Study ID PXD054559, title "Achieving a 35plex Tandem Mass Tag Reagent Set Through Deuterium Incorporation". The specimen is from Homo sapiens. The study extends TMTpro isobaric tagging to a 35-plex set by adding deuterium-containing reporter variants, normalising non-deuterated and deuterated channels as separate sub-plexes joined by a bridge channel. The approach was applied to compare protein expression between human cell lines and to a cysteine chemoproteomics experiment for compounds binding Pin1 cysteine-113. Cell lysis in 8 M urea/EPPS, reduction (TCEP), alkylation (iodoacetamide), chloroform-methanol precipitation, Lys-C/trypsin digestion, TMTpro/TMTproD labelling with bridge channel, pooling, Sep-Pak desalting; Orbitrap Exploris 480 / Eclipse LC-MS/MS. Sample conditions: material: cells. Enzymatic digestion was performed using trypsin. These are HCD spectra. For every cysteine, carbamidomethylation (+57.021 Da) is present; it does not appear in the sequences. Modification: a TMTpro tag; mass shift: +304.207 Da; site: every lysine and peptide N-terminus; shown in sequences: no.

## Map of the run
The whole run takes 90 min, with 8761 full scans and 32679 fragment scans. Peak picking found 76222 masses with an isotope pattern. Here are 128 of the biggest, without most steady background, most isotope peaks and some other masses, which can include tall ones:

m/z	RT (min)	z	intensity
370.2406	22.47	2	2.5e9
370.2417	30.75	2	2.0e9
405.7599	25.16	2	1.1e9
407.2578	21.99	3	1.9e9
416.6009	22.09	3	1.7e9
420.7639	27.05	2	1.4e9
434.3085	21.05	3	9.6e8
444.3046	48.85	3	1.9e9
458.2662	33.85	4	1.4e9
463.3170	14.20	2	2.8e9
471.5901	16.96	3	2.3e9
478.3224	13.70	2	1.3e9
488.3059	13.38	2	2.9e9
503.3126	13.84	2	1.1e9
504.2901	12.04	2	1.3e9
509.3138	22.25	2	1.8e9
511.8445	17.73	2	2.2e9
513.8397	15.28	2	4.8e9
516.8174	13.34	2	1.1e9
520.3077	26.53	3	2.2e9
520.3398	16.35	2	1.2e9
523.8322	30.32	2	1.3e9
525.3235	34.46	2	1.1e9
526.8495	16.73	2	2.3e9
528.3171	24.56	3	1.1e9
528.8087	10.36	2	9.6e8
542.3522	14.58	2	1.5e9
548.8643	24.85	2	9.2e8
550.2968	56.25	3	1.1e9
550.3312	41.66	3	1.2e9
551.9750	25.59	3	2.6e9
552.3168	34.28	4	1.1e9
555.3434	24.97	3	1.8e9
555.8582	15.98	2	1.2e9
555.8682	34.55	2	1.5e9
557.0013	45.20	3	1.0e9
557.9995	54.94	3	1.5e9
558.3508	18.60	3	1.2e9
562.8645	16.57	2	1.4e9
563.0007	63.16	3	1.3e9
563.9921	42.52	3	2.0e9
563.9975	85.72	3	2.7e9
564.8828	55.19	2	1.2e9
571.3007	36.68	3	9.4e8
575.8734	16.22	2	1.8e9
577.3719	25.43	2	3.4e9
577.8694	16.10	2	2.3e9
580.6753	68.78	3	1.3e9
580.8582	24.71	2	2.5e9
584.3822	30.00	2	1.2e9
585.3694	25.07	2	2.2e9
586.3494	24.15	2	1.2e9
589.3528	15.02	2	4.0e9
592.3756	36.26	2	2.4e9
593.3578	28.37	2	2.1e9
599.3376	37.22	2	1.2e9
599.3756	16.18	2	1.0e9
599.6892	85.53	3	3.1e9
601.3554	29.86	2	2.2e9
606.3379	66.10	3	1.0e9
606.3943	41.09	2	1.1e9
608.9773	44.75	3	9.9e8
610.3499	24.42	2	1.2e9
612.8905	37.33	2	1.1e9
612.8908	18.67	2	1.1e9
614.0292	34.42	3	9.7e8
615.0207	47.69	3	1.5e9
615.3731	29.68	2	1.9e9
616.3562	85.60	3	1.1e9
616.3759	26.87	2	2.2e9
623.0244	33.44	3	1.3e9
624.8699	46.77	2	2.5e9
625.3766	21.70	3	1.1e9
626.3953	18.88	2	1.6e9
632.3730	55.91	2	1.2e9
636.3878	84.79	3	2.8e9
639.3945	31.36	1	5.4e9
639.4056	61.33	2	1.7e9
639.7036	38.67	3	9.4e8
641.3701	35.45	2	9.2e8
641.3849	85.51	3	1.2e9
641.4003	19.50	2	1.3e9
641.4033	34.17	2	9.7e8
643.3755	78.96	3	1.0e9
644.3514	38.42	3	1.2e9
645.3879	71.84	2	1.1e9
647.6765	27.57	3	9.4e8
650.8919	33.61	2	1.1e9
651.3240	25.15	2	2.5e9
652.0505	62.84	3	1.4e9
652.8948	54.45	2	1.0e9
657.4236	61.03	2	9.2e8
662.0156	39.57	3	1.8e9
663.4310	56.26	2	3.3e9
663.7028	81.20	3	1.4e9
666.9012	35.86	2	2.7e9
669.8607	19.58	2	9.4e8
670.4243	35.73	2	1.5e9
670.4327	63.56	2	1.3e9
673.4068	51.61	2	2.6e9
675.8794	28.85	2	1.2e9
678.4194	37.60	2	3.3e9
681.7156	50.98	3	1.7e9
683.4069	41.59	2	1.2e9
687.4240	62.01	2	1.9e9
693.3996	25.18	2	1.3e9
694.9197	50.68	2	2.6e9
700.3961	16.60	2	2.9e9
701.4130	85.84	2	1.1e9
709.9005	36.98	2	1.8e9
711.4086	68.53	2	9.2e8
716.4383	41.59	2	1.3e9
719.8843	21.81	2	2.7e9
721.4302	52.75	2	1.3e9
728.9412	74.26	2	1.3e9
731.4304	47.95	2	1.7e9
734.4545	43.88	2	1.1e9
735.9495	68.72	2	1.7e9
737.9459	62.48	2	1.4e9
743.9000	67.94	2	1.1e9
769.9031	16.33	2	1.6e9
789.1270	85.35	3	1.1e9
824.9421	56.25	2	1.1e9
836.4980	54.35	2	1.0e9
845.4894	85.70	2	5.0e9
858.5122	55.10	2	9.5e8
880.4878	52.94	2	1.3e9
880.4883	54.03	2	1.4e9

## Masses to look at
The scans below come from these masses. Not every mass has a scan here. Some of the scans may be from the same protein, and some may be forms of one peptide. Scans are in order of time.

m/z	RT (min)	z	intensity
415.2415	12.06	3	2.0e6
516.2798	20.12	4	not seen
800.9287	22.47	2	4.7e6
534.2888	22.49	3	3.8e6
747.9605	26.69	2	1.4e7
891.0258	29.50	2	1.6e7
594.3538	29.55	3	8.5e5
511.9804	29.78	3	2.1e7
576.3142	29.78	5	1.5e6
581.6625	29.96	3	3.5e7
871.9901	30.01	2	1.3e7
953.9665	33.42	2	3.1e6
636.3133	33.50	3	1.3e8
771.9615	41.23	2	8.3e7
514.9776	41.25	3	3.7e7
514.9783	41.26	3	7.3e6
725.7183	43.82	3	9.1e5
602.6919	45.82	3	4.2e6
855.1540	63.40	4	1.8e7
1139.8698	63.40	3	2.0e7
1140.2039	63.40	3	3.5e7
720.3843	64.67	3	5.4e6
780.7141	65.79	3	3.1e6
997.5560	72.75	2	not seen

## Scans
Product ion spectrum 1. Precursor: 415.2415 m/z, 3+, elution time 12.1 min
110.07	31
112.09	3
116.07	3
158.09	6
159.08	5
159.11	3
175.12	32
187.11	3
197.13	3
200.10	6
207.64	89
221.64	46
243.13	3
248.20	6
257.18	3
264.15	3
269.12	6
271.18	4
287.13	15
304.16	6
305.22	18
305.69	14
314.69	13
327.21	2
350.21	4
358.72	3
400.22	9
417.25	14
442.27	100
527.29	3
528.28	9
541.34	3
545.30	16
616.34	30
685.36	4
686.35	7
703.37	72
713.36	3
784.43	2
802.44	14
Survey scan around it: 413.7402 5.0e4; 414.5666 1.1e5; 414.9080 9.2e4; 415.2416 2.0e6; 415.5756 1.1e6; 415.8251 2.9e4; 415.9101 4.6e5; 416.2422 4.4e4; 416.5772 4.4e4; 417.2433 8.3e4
Putative IDs: {"HVSAQLER": 0.99}
Source protein: Catenin delta-1 (CTNND1, O60716)
Peak identities: 110.07 (immonium H); 112.09 (immonium R-NH3); 158.09 (y1-NH3); 159.08 (int. SA); 159.11 (int. VS-CO); 175.12 (y1); 187.11 (int. VS); 200.10 (int. AQ); 221.64 (b1++); 243.13 (int. LE); 264.15 (y4-H2O++); 271.18 (b2++); 287.13 (y2-NH3); 304.16 (y2); 305.22 (cleaved tag); 305.69 (b3-H2O++); 314.69 (b3++); 350.21 (b4++); 400.22 (y3-NH3); 417.25 (y3); 442.27 (b1); 527.29 (y4-H2O); 528.28 (y4-NH3); 541.34 (b2); 545.30 (y4); 616.34 (y5); 685.36 (y6-H2O); 686.35 (y6-NH3); 703.37 (y6); 784.43 (y7-H2O); 802.44 (y7)

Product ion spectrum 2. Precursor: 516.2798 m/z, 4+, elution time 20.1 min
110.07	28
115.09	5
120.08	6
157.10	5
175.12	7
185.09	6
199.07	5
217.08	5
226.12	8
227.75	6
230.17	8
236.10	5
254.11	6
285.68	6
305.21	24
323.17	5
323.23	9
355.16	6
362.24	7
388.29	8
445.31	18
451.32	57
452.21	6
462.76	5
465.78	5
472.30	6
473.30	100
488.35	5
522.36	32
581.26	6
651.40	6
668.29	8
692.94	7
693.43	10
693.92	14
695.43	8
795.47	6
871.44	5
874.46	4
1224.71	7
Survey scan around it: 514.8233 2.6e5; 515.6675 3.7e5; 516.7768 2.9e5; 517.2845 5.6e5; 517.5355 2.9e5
Putative IDs: {"PAPPQEESPSSEAK": 0.90}
Source protein: MAP7 domain-containing protein 1 (MAP7D1, Q3KQU3)
Peak identities: 157.10 (int. SP-CO); 185.09 (int. SP); 199.07 (int. ES-H2O); 217.08 (int. ES); 226.12 (int. PQ); 305.21 (cleaved tag); 323.17 (int. PPQ); 355.16 (int. PQE); 445.31 (a2); 451.32 (y1); 452.21 (int. PPQE); 473.30 (b2); 522.36 (y2); 581.26 (int. PPQEE); 651.40 (y3); 668.29 (int. PPQEES); 795.47 (b5)

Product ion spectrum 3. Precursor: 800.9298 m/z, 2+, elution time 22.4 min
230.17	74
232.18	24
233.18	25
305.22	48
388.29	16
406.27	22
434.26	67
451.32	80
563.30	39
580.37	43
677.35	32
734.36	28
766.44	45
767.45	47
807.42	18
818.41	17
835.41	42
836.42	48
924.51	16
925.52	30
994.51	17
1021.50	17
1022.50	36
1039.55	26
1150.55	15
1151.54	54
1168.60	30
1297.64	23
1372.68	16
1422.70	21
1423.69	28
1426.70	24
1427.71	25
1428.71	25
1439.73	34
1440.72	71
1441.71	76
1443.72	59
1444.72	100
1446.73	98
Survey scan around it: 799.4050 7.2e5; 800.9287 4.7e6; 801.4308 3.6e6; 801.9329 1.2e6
Putative IDs: {"EENGTWEK": 0.99}
Source protein: Protein SEC13 homolog (SEC13, P55735)
Peak identities: 305.22 (cleaved tag); 406.27 (a1); 434.26 (b1); 451.32 (y1); 563.30 (b2); 580.37 (y2); 677.35 (b3); 734.36 (b4); 766.44 (y3); 807.42 (a5); 835.41 (b5); 924.51 (y5); 1021.50 (b6); 1150.55 (b7)

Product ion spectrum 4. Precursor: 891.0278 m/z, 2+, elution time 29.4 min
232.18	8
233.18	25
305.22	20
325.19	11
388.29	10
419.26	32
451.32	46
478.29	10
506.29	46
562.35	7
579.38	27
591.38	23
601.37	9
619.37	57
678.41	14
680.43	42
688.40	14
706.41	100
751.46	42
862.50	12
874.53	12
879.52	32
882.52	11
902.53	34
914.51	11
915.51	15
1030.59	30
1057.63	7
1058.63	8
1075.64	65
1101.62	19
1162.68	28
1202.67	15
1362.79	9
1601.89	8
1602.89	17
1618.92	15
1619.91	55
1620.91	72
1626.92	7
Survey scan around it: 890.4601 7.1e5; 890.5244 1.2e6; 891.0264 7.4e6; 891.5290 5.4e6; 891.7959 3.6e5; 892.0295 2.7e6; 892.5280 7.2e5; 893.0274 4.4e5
Putative IDs: {"NSLSPVQATQK": 0.99}
Source protein: Ladinin-1 (LAD1, O00515)
Peak identities: 305.22 (cleaved tag); 325.19 (int. PVQ); 419.26 (b1); 451.32 (y1); 478.29 (a2); 506.29 (b2); 562.35 (y2-NH3); 579.38 (y2); 591.38 (a3); 601.37 (b3-H2O); 619.37 (b3); 678.41 (a4); 680.43 (y3); 688.40 (b4-H2O); 706.41 (b4); 751.46 (y4); 862.50 (y5-NH3); 874.53 (a6); 879.52 (y5); 882.52 (precursor-NH3++); 902.53 (b6); 1030.59 (b7); 1057.63 (y7-H2O); 1058.63 (y7-NH3); 1075.64 (y7); 1101.62 (b8); 1162.68 (y8); 1202.67 (b9); 1362.79 (y10)

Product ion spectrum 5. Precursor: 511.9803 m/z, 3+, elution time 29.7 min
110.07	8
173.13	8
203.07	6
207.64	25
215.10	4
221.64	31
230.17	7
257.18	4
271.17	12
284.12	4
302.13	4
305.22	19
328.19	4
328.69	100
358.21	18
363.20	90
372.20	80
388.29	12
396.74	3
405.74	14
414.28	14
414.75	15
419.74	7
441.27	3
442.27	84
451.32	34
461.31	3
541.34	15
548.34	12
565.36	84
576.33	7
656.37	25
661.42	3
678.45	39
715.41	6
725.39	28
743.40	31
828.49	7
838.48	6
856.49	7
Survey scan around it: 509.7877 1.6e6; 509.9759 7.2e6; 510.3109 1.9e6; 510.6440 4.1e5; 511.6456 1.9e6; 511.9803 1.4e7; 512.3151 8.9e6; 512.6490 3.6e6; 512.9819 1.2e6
Putative IDs: {"HVDSIINK": 0.99}
Source protein: MAP7 domain-containing protein 1 (MAP7D1, Q3KQU3)
Peak identities: 110.07 (immonium H); 203.07 (int. DS); 215.10 (int. VD); 221.64 (b1++); 271.17 (b2++); 284.12 (int. VDS-H2O); 302.13 (int. VDS); 305.22 (cleaved tag); 328.69 (b3++); 363.20 (b4-H2O++); 372.20 (b4++); 414.28 (a1); 419.74 (b5-H2O++); 442.27 (b1); 451.32 (y1); 541.34 (b2); 548.34 (y2-NH3); 565.36 (y2); 656.37 (b3); 661.42 (y3-NH3); 678.45 (y3); 715.41 (a4); 725.39 (b4-H2O); 743.40 (b4); 828.49 (a5); 838.48 (b5-H2O); 856.49 (b5)

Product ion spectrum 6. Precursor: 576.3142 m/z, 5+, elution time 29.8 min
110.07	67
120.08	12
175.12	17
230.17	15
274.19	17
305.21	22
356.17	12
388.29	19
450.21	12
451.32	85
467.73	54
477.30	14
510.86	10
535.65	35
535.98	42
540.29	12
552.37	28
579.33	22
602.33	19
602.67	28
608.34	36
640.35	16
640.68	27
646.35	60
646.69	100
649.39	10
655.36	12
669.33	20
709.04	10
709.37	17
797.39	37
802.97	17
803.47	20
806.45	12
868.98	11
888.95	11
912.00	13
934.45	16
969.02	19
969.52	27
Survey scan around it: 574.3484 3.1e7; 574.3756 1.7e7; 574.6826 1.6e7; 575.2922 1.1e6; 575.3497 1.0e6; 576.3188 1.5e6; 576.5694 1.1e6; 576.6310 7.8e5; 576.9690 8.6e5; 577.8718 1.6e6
Putative IDs: {"KPDREEIQMSNMGSNTK": 0.70}
Source protein: Catenin delta-1 (CTNND1, O60716), if the peptide is right
Peak identities: 305.21 (cleaved tag); 451.32 (y1); 535.65 (b8+++); 535.98 (b8+++ isotope); 552.37 (y2); 579.33 (b9+++); 608.34 (b10+++); 646.35 (b11+++); 646.69 (b11+++ isotope); 649.39 (y3-NH3); 709.04 (b13+++); 709.37 (b13+++ isotope); 802.97 (b8++); 803.47 (b8++ isotope); 912.00 (b10++); 969.02 (b11++); 969.52 (b11++ isotope)

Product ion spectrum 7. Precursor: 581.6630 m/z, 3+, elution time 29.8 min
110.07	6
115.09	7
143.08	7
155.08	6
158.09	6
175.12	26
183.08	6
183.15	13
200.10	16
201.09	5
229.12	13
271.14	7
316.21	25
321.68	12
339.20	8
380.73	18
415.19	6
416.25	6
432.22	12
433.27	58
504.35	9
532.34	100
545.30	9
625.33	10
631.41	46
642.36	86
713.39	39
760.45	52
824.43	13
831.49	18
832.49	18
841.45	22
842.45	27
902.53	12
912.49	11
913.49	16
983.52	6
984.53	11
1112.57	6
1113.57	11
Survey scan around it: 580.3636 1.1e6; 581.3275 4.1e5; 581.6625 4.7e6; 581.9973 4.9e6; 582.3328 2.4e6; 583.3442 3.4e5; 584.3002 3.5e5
Putative IDs: {"QVVEAAQAPIQER": 0.99}
Source protein: Ladinin-1 (LAD1, O00515)
Peak identities: 115.09 (int. AA-CO); 143.08 (int. AA); 158.09 (y1-NH3); 175.12 (y1); 183.08 (int. EA-H2O); 200.10 (int. AQ); 201.09 (int. EA); 229.12 (int. VE); 271.14 (int. AAQ); 321.68 (y5++); 339.20 (int. PIQ); 415.19 (y3-NH3); 432.22 (y3); 433.27 (b1); 504.35 (a2); 532.34 (b2); 545.30 (y4); 625.33 (y5-NH3); 631.41 (b3); 642.36 (y5); 713.39 (y6); 760.45 (b4); 824.43 (y7-NH3); 831.49 (b5); 832.49 (b5 isotope); 841.45 (y7); 902.53 (b6); 912.49 (y8); 983.52 (y9); 1112.57 (y10)

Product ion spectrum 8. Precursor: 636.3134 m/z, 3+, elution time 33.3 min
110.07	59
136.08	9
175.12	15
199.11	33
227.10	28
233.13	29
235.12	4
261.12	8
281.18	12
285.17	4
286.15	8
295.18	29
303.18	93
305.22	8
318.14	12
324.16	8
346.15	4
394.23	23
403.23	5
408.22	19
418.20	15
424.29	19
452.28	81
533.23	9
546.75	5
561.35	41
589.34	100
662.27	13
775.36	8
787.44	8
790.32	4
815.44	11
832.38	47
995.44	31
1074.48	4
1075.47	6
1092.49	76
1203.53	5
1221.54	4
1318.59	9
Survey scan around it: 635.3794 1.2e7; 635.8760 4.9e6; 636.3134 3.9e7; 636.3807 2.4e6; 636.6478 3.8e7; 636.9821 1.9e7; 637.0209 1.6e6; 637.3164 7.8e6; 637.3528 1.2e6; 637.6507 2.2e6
Putative IDs: {"FHPEPYGLEDDQR": 0.99}
Source protein: Catenin delta-1 (CTNND1, O60716)
Peak identities: 110.07 (immonium H); 136.08 (immonium Y); 175.12 (y1); 199.11 (int. PE-CO); 227.10 (int. PE); 233.13 (int. PY-CO); 235.12 (int. HP); 261.12 (int. PY); 285.17 (y2-H2O); 286.15 (y2-NH3); 295.18 (b2++); 303.18 (y2); 305.22 (cleaved tag); 318.14 (int. PYG); 324.16 (int. PEP); 408.22 (b4++); 418.20 (y3); 424.29 (a1); 452.28 (b1); 533.23 (y4); 546.75 (y9++); 561.35 (a2); 589.34 (b2); 662.27 (y5); 775.36 (y6); 787.44 (a4); 815.44 (b4); 832.38 (y7); 995.44 (y8); 1074.48 (y9-H2O); 1075.47 (y9-NH3); 1092.49 (y9); 1203.53 (y10-H2O); 1221.54 (y10); 1318.59 (y11)

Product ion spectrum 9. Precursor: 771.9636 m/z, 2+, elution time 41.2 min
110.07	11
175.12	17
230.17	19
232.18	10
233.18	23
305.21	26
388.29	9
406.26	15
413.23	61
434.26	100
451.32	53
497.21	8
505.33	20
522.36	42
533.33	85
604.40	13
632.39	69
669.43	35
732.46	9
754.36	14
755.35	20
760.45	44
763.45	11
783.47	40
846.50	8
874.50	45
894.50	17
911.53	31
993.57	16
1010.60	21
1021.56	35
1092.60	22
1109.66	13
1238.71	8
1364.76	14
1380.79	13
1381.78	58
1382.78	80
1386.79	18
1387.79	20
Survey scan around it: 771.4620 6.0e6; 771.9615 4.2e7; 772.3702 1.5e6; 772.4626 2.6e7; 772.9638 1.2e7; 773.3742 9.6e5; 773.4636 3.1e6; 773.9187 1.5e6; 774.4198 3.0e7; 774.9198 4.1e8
Putative IDs: {"EVVQNFAK": 0.99}
Source protein: Coactosin-like protein (COTL1, Q14019)
Peak identities: 305.21 (cleaved tag); 406.26 (a1); 434.26 (b1); 451.32 (y1); 505.33 (a2); 522.36 (y2); 533.33 (b2); 604.40 (a3); 632.39 (b3); 669.43 (y3); 732.46 (a4); 760.45 (b4); 763.45 (precursor-NH3++); 783.47 (y4); 846.50 (a5); 874.50 (b5); 894.50 (y5-NH3); 911.53 (y5); 993.57 (y6-NH3); 1010.60 (y6); 1021.56 (b6); 1092.60 (b7); 1109.66 (y7)

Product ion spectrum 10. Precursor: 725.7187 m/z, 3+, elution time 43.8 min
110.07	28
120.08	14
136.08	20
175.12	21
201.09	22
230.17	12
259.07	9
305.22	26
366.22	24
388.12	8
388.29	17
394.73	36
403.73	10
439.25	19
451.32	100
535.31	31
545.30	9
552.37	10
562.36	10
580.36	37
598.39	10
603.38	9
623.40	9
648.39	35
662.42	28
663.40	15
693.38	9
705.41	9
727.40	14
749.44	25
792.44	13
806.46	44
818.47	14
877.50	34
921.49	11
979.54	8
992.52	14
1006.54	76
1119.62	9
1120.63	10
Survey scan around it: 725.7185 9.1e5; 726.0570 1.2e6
Putative IDs: {"TEITGAEIAEEM[+15.9949]EK": 0.99}
Source protein: Arf-GAP with SH3 domain, ANK repeat and PH domain-containing protein 1 (ASAP1, Q9ULH1)
Peak identities: 201.09 (int. AE); 305.22 (cleaved tag); 451.32 (y1); 535.31 (b2); 562.36 (y2-H2O); 580.36 (y2); 648.39 (b3); 663.40 (y3-CH4SO); 727.40 (y3); 749.44 (b4); 792.44 (y4-CH4SO); 806.46 (b5); 877.50 (b6); 921.49 (y5-CH4SO); 992.52 (y6-CH4SO); 1006.54 (b7); 1119.62 (b8); 1120.63 (b8 isotope)

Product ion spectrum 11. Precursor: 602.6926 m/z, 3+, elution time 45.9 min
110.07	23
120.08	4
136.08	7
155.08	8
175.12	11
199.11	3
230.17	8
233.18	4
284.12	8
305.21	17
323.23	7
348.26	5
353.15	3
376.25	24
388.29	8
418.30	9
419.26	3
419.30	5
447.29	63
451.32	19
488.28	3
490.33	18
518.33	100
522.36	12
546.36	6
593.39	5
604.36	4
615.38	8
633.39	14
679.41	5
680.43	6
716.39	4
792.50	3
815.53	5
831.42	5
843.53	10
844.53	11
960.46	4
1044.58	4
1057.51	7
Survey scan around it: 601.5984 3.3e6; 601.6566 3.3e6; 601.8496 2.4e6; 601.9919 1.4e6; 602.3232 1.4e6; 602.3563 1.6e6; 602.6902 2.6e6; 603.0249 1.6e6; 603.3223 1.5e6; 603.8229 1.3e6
Putative IDs: {"LQSPLPGESAAK": 0.99}
Source protein: DNA-binding protein RFX7 (RFX7, Q2KHR2)
Peak identities: 305.21 (cleaved tag); 418.30 (b1); 451.32 (y1); 522.36 (y2); 546.36 (b2); 593.39 (y3); 615.38 (b3-H2O); 633.39 (b3); 680.43 (y4); 815.53 (a5); 843.53 (b5); 844.53 (b5 isotope)

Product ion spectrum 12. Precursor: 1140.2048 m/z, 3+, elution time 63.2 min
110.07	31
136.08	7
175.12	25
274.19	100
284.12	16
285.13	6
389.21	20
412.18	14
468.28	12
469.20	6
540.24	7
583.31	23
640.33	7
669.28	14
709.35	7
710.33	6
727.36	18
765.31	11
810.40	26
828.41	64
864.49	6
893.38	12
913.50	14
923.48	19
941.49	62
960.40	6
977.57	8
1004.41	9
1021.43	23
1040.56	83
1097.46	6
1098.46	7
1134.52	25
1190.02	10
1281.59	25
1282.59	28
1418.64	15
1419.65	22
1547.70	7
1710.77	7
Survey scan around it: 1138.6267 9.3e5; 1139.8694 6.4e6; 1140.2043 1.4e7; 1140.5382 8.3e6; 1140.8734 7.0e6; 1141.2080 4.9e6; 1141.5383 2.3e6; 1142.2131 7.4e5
Putative IDs: {"YDGSTIVPGEQGAEYQ[+0.9840]HFIQQCTDDVR": 0.70, "YDGSTIVPGEQGAEYQHFIQQCTDDVR with an M+1 precursor": 0.20}
Source protein: Coactosin-like protein (COTL1, Q14019)
Peak identities (first sequence): 110.07 (immonium H); 136.08 (immonium Y); 175.12 (y1); 274.19 (y2); 284.12 (int. PGE); 285.13 (int. HF); 389.21 (y3); 412.18 (int. PGEQ); 468.28 (b1); 469.20 (int. PGEQG); 540.24 (int. PGEQGA); 583.31 (b2); 640.33 (b3); 709.35 (b4-H2O); 727.36 (b4); 765.31 (y6); 810.40 (b5-H2O); 828.41 (b5); 893.38 (y7); 913.50 (a6); 923.48 (b6-H2O); 941.49 (b6); 1004.41 (y8-NH3); 1021.43 (y8); 1040.56 (b7); 1134.52 (y9); 1190.02 (y20++); 1281.59 (y10); 1282.59 (y10 isotope); 1418.64 (y11); 1419.65 (y11 isotope); 1547.70 (y12); 1710.77 (y13)

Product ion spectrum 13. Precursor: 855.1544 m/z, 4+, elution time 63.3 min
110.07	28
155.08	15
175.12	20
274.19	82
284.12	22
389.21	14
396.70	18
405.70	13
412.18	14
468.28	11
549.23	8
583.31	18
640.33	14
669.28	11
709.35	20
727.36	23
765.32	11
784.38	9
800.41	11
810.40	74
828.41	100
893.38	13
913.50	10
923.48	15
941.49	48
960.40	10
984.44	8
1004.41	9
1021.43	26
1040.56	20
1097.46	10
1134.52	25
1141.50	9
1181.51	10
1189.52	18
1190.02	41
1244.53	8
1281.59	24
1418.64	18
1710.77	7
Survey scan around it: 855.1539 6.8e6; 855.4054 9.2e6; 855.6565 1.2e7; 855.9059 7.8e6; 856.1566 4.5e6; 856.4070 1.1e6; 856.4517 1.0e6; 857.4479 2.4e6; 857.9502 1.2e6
Putative IDs: {"YDGSTIVPGEQGAEYQHFIQQCTDDVR": 0.99}
Source protein: Coactosin-like protein (COTL1, Q14019)
Peak identities: 110.07 (immonium H); 155.08 (int. PG); 175.12 (y1); 274.19 (y2); 284.12 (int. PGE); 389.21 (y3); 412.18 (int. PGEQ); 468.28 (b1); 583.31 (b2); 640.33 (b3); 709.35 (b4-H2O); 727.36 (b4); 765.32 (y6); 800.41 (a5); 810.40 (b5-H2O); 828.41 (b5); 893.38 (y7); 913.50 (a6); 923.48 (b6-H2O); 941.49 (b6); 1004.41 (y8-NH3); 1021.43 (y8); 1040.56 (b7); 1134.52 (y9); 1189.52 (y20++); 1190.02 (y20++ isotope); 1281.59 (y10); 1418.64 (y11)

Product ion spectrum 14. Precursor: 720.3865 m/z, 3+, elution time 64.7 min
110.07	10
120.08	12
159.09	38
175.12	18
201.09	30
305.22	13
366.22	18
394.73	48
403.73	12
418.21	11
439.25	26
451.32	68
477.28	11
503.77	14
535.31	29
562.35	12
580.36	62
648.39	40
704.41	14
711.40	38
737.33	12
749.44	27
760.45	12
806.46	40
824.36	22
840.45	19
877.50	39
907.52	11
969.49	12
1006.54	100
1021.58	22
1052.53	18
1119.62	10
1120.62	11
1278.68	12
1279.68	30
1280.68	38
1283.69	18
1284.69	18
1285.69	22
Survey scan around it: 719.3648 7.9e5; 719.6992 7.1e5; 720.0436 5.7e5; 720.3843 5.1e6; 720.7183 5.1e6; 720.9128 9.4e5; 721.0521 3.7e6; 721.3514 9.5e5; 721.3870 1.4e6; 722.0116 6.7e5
Compared with scan 10, the neutral mass is about 16.00 Da lighter. Shared peaks include scan 10's b3, b4, b5, b6, b7, b8, y1 and y2. Shifted by that mass: scan 10's y3 to 711.40.
Putative IDs: {"TEITGAEIAEEMEK": 0.99}
Source protein: Arf-GAP with SH3 domain, ANK repeat and PH domain-containing protein 1 (ASAP1, Q9ULH1)
Peak identities: 201.09 (int. AE); 305.22 (cleaved tag); 451.32 (y1); 535.31 (b2); 562.35 (y2-H2O); 580.36 (y2); 648.39 (b3); 711.40 (y3); 749.44 (b4); 806.46 (b5); 840.45 (y4); 877.50 (b6); 969.49 (y5); 1006.54 (b7); 1119.62 (b8); 1120.62 (b8 isotope)

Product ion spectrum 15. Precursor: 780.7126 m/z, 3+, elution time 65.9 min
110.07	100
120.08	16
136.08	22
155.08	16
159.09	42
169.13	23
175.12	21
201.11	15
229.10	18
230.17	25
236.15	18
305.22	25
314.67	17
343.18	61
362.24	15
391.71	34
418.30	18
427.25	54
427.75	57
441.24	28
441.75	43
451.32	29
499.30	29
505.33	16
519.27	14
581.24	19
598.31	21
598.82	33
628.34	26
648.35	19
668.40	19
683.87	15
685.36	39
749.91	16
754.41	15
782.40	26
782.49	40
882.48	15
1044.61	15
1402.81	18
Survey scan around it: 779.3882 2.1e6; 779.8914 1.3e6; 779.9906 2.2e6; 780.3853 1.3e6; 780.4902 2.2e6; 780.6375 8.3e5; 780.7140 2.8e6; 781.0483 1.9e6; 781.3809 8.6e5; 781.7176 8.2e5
Putative IDs: {"GHEGPVWQVAWAHPMYGN": 0.80}
Source protein: Protein SEC13 homolog (SEC13, P55735), if the peptide is right
Peak identities: 110.07 (immonium H); 136.08 (immonium Y); 155.08 (int. GP); 159.09 (immonium W); 201.11 (int. PM-CO); 229.10 (int. PM); 305.22 (cleaved tag); 314.67 (b3++); 343.18 (b4++); 362.24 (b1); 391.71 (b5++); 441.24 (b6++); 499.30 (b2); 581.24 (y5); 598.31 (b8++); 628.34 (b3); 685.36 (b4); 782.40 (b5)

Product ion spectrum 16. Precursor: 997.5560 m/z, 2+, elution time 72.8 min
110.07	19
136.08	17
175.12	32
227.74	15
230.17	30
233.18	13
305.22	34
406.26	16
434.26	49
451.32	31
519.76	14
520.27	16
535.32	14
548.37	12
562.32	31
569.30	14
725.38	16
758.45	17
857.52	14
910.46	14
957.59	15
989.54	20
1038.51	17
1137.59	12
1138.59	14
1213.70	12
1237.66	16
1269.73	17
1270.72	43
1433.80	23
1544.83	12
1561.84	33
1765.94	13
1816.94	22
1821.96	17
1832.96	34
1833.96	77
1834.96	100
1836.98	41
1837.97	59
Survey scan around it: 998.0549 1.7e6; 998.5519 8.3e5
Putative IDs: {"EQYGQQVVVNLLGSR": 0.99}
Source protein: Synaptojanin-2 (SYNJ2, O15056)
Peak identities: 136.08 (immonium Y); 175.12 (y1); 305.22 (cleaved tag); 406.26 (a1); 434.26 (b1); 562.32 (b2); 725.38 (b3); 758.45 (y7); 857.52 (y8); 910.46 (b5); 1038.51 (b6); 1137.59 (b7); 1138.59 (b7 isotope); 1269.73 (y12); 1544.83 (b11-H2O)

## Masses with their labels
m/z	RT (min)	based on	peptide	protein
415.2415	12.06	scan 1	HVSAQLER	CTNND1
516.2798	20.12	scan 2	PAPPQEESPSSEAK	MAP7D1
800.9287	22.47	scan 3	EENGTWEK	SEC13
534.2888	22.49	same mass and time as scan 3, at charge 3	EENGTWEK	SEC13
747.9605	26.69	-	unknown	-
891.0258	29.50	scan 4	NSLSPVQATQK	LAD1
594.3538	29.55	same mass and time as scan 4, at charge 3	NSLSPVQATQK	LAD1
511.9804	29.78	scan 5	HVDSIINK	MAP7D1
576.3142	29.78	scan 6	KPDREEIQMSNMGSNTK (uncertain)	CTNND1, if the peptide is right
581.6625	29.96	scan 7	QVVEAAQAPIQER	LAD1
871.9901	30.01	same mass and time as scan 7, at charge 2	QVVEAAQAPIQER	LAD1
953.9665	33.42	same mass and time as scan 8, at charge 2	FHPEPYGLEDDQR	CTNND1
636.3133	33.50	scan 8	FHPEPYGLEDDQR	CTNND1
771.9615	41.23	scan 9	EVVQNFAK	COTL1
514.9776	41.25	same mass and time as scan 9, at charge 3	EVVQNFAK	COTL1
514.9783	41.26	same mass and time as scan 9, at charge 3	EVVQNFAK	COTL1
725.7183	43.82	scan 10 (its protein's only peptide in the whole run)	TEITGAEIAEEM[+15.9949]EK	ASAP1 (rests on one peptide)
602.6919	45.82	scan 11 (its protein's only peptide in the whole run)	LQSPLPGESAAK	RFX7 (rests on one peptide)
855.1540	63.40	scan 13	YDGSTIVPGEQGAEYQHFIQQCTDDVR	COTL1
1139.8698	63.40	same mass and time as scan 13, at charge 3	YDGSTIVPGEQGAEYQHFIQQCTDDVR	COTL1
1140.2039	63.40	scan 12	YDGSTIVPGEQGAEYQ[+0.9840]HFIQQCTDDVR (uncertain)	COTL1
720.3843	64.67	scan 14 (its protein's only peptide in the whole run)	TEITGAEIAEEMEK	ASAP1 (rests on one peptide)
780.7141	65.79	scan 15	GHEGPVWQVAWAHPMYGN (uncertain)	SEC13, if the peptide is right
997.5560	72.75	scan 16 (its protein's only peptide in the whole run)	EQYGQQVVVNLLGSR	SYNJ2 (rests on one peptide)

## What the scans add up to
- Scans 1 and 8: 2 peptides of Catenin delta-1 (CTNND1, O60716). These scans cover residues 36-43 and 275-287 of its 968 residues. Scan 6 may belong here too.
- Scans 2 and 5: 2 peptides of MAP7 domain-containing protein 1 (MAP7D1, Q3KQU3). These scans cover residues 79-92 and 261-268 of its 841 residues.
- Scans 4 and 7: 2 peptides of Ladinin-1 (LAD1, O00515). These scans cover residues 100-112 and 120-130 of its 517 residues.
- Scans 9, 12 and 13: 2 peptides of Coactosin-like protein (COTL1, Q14019). These scans cover residues 31-57 and 103-110 of its 142 residues.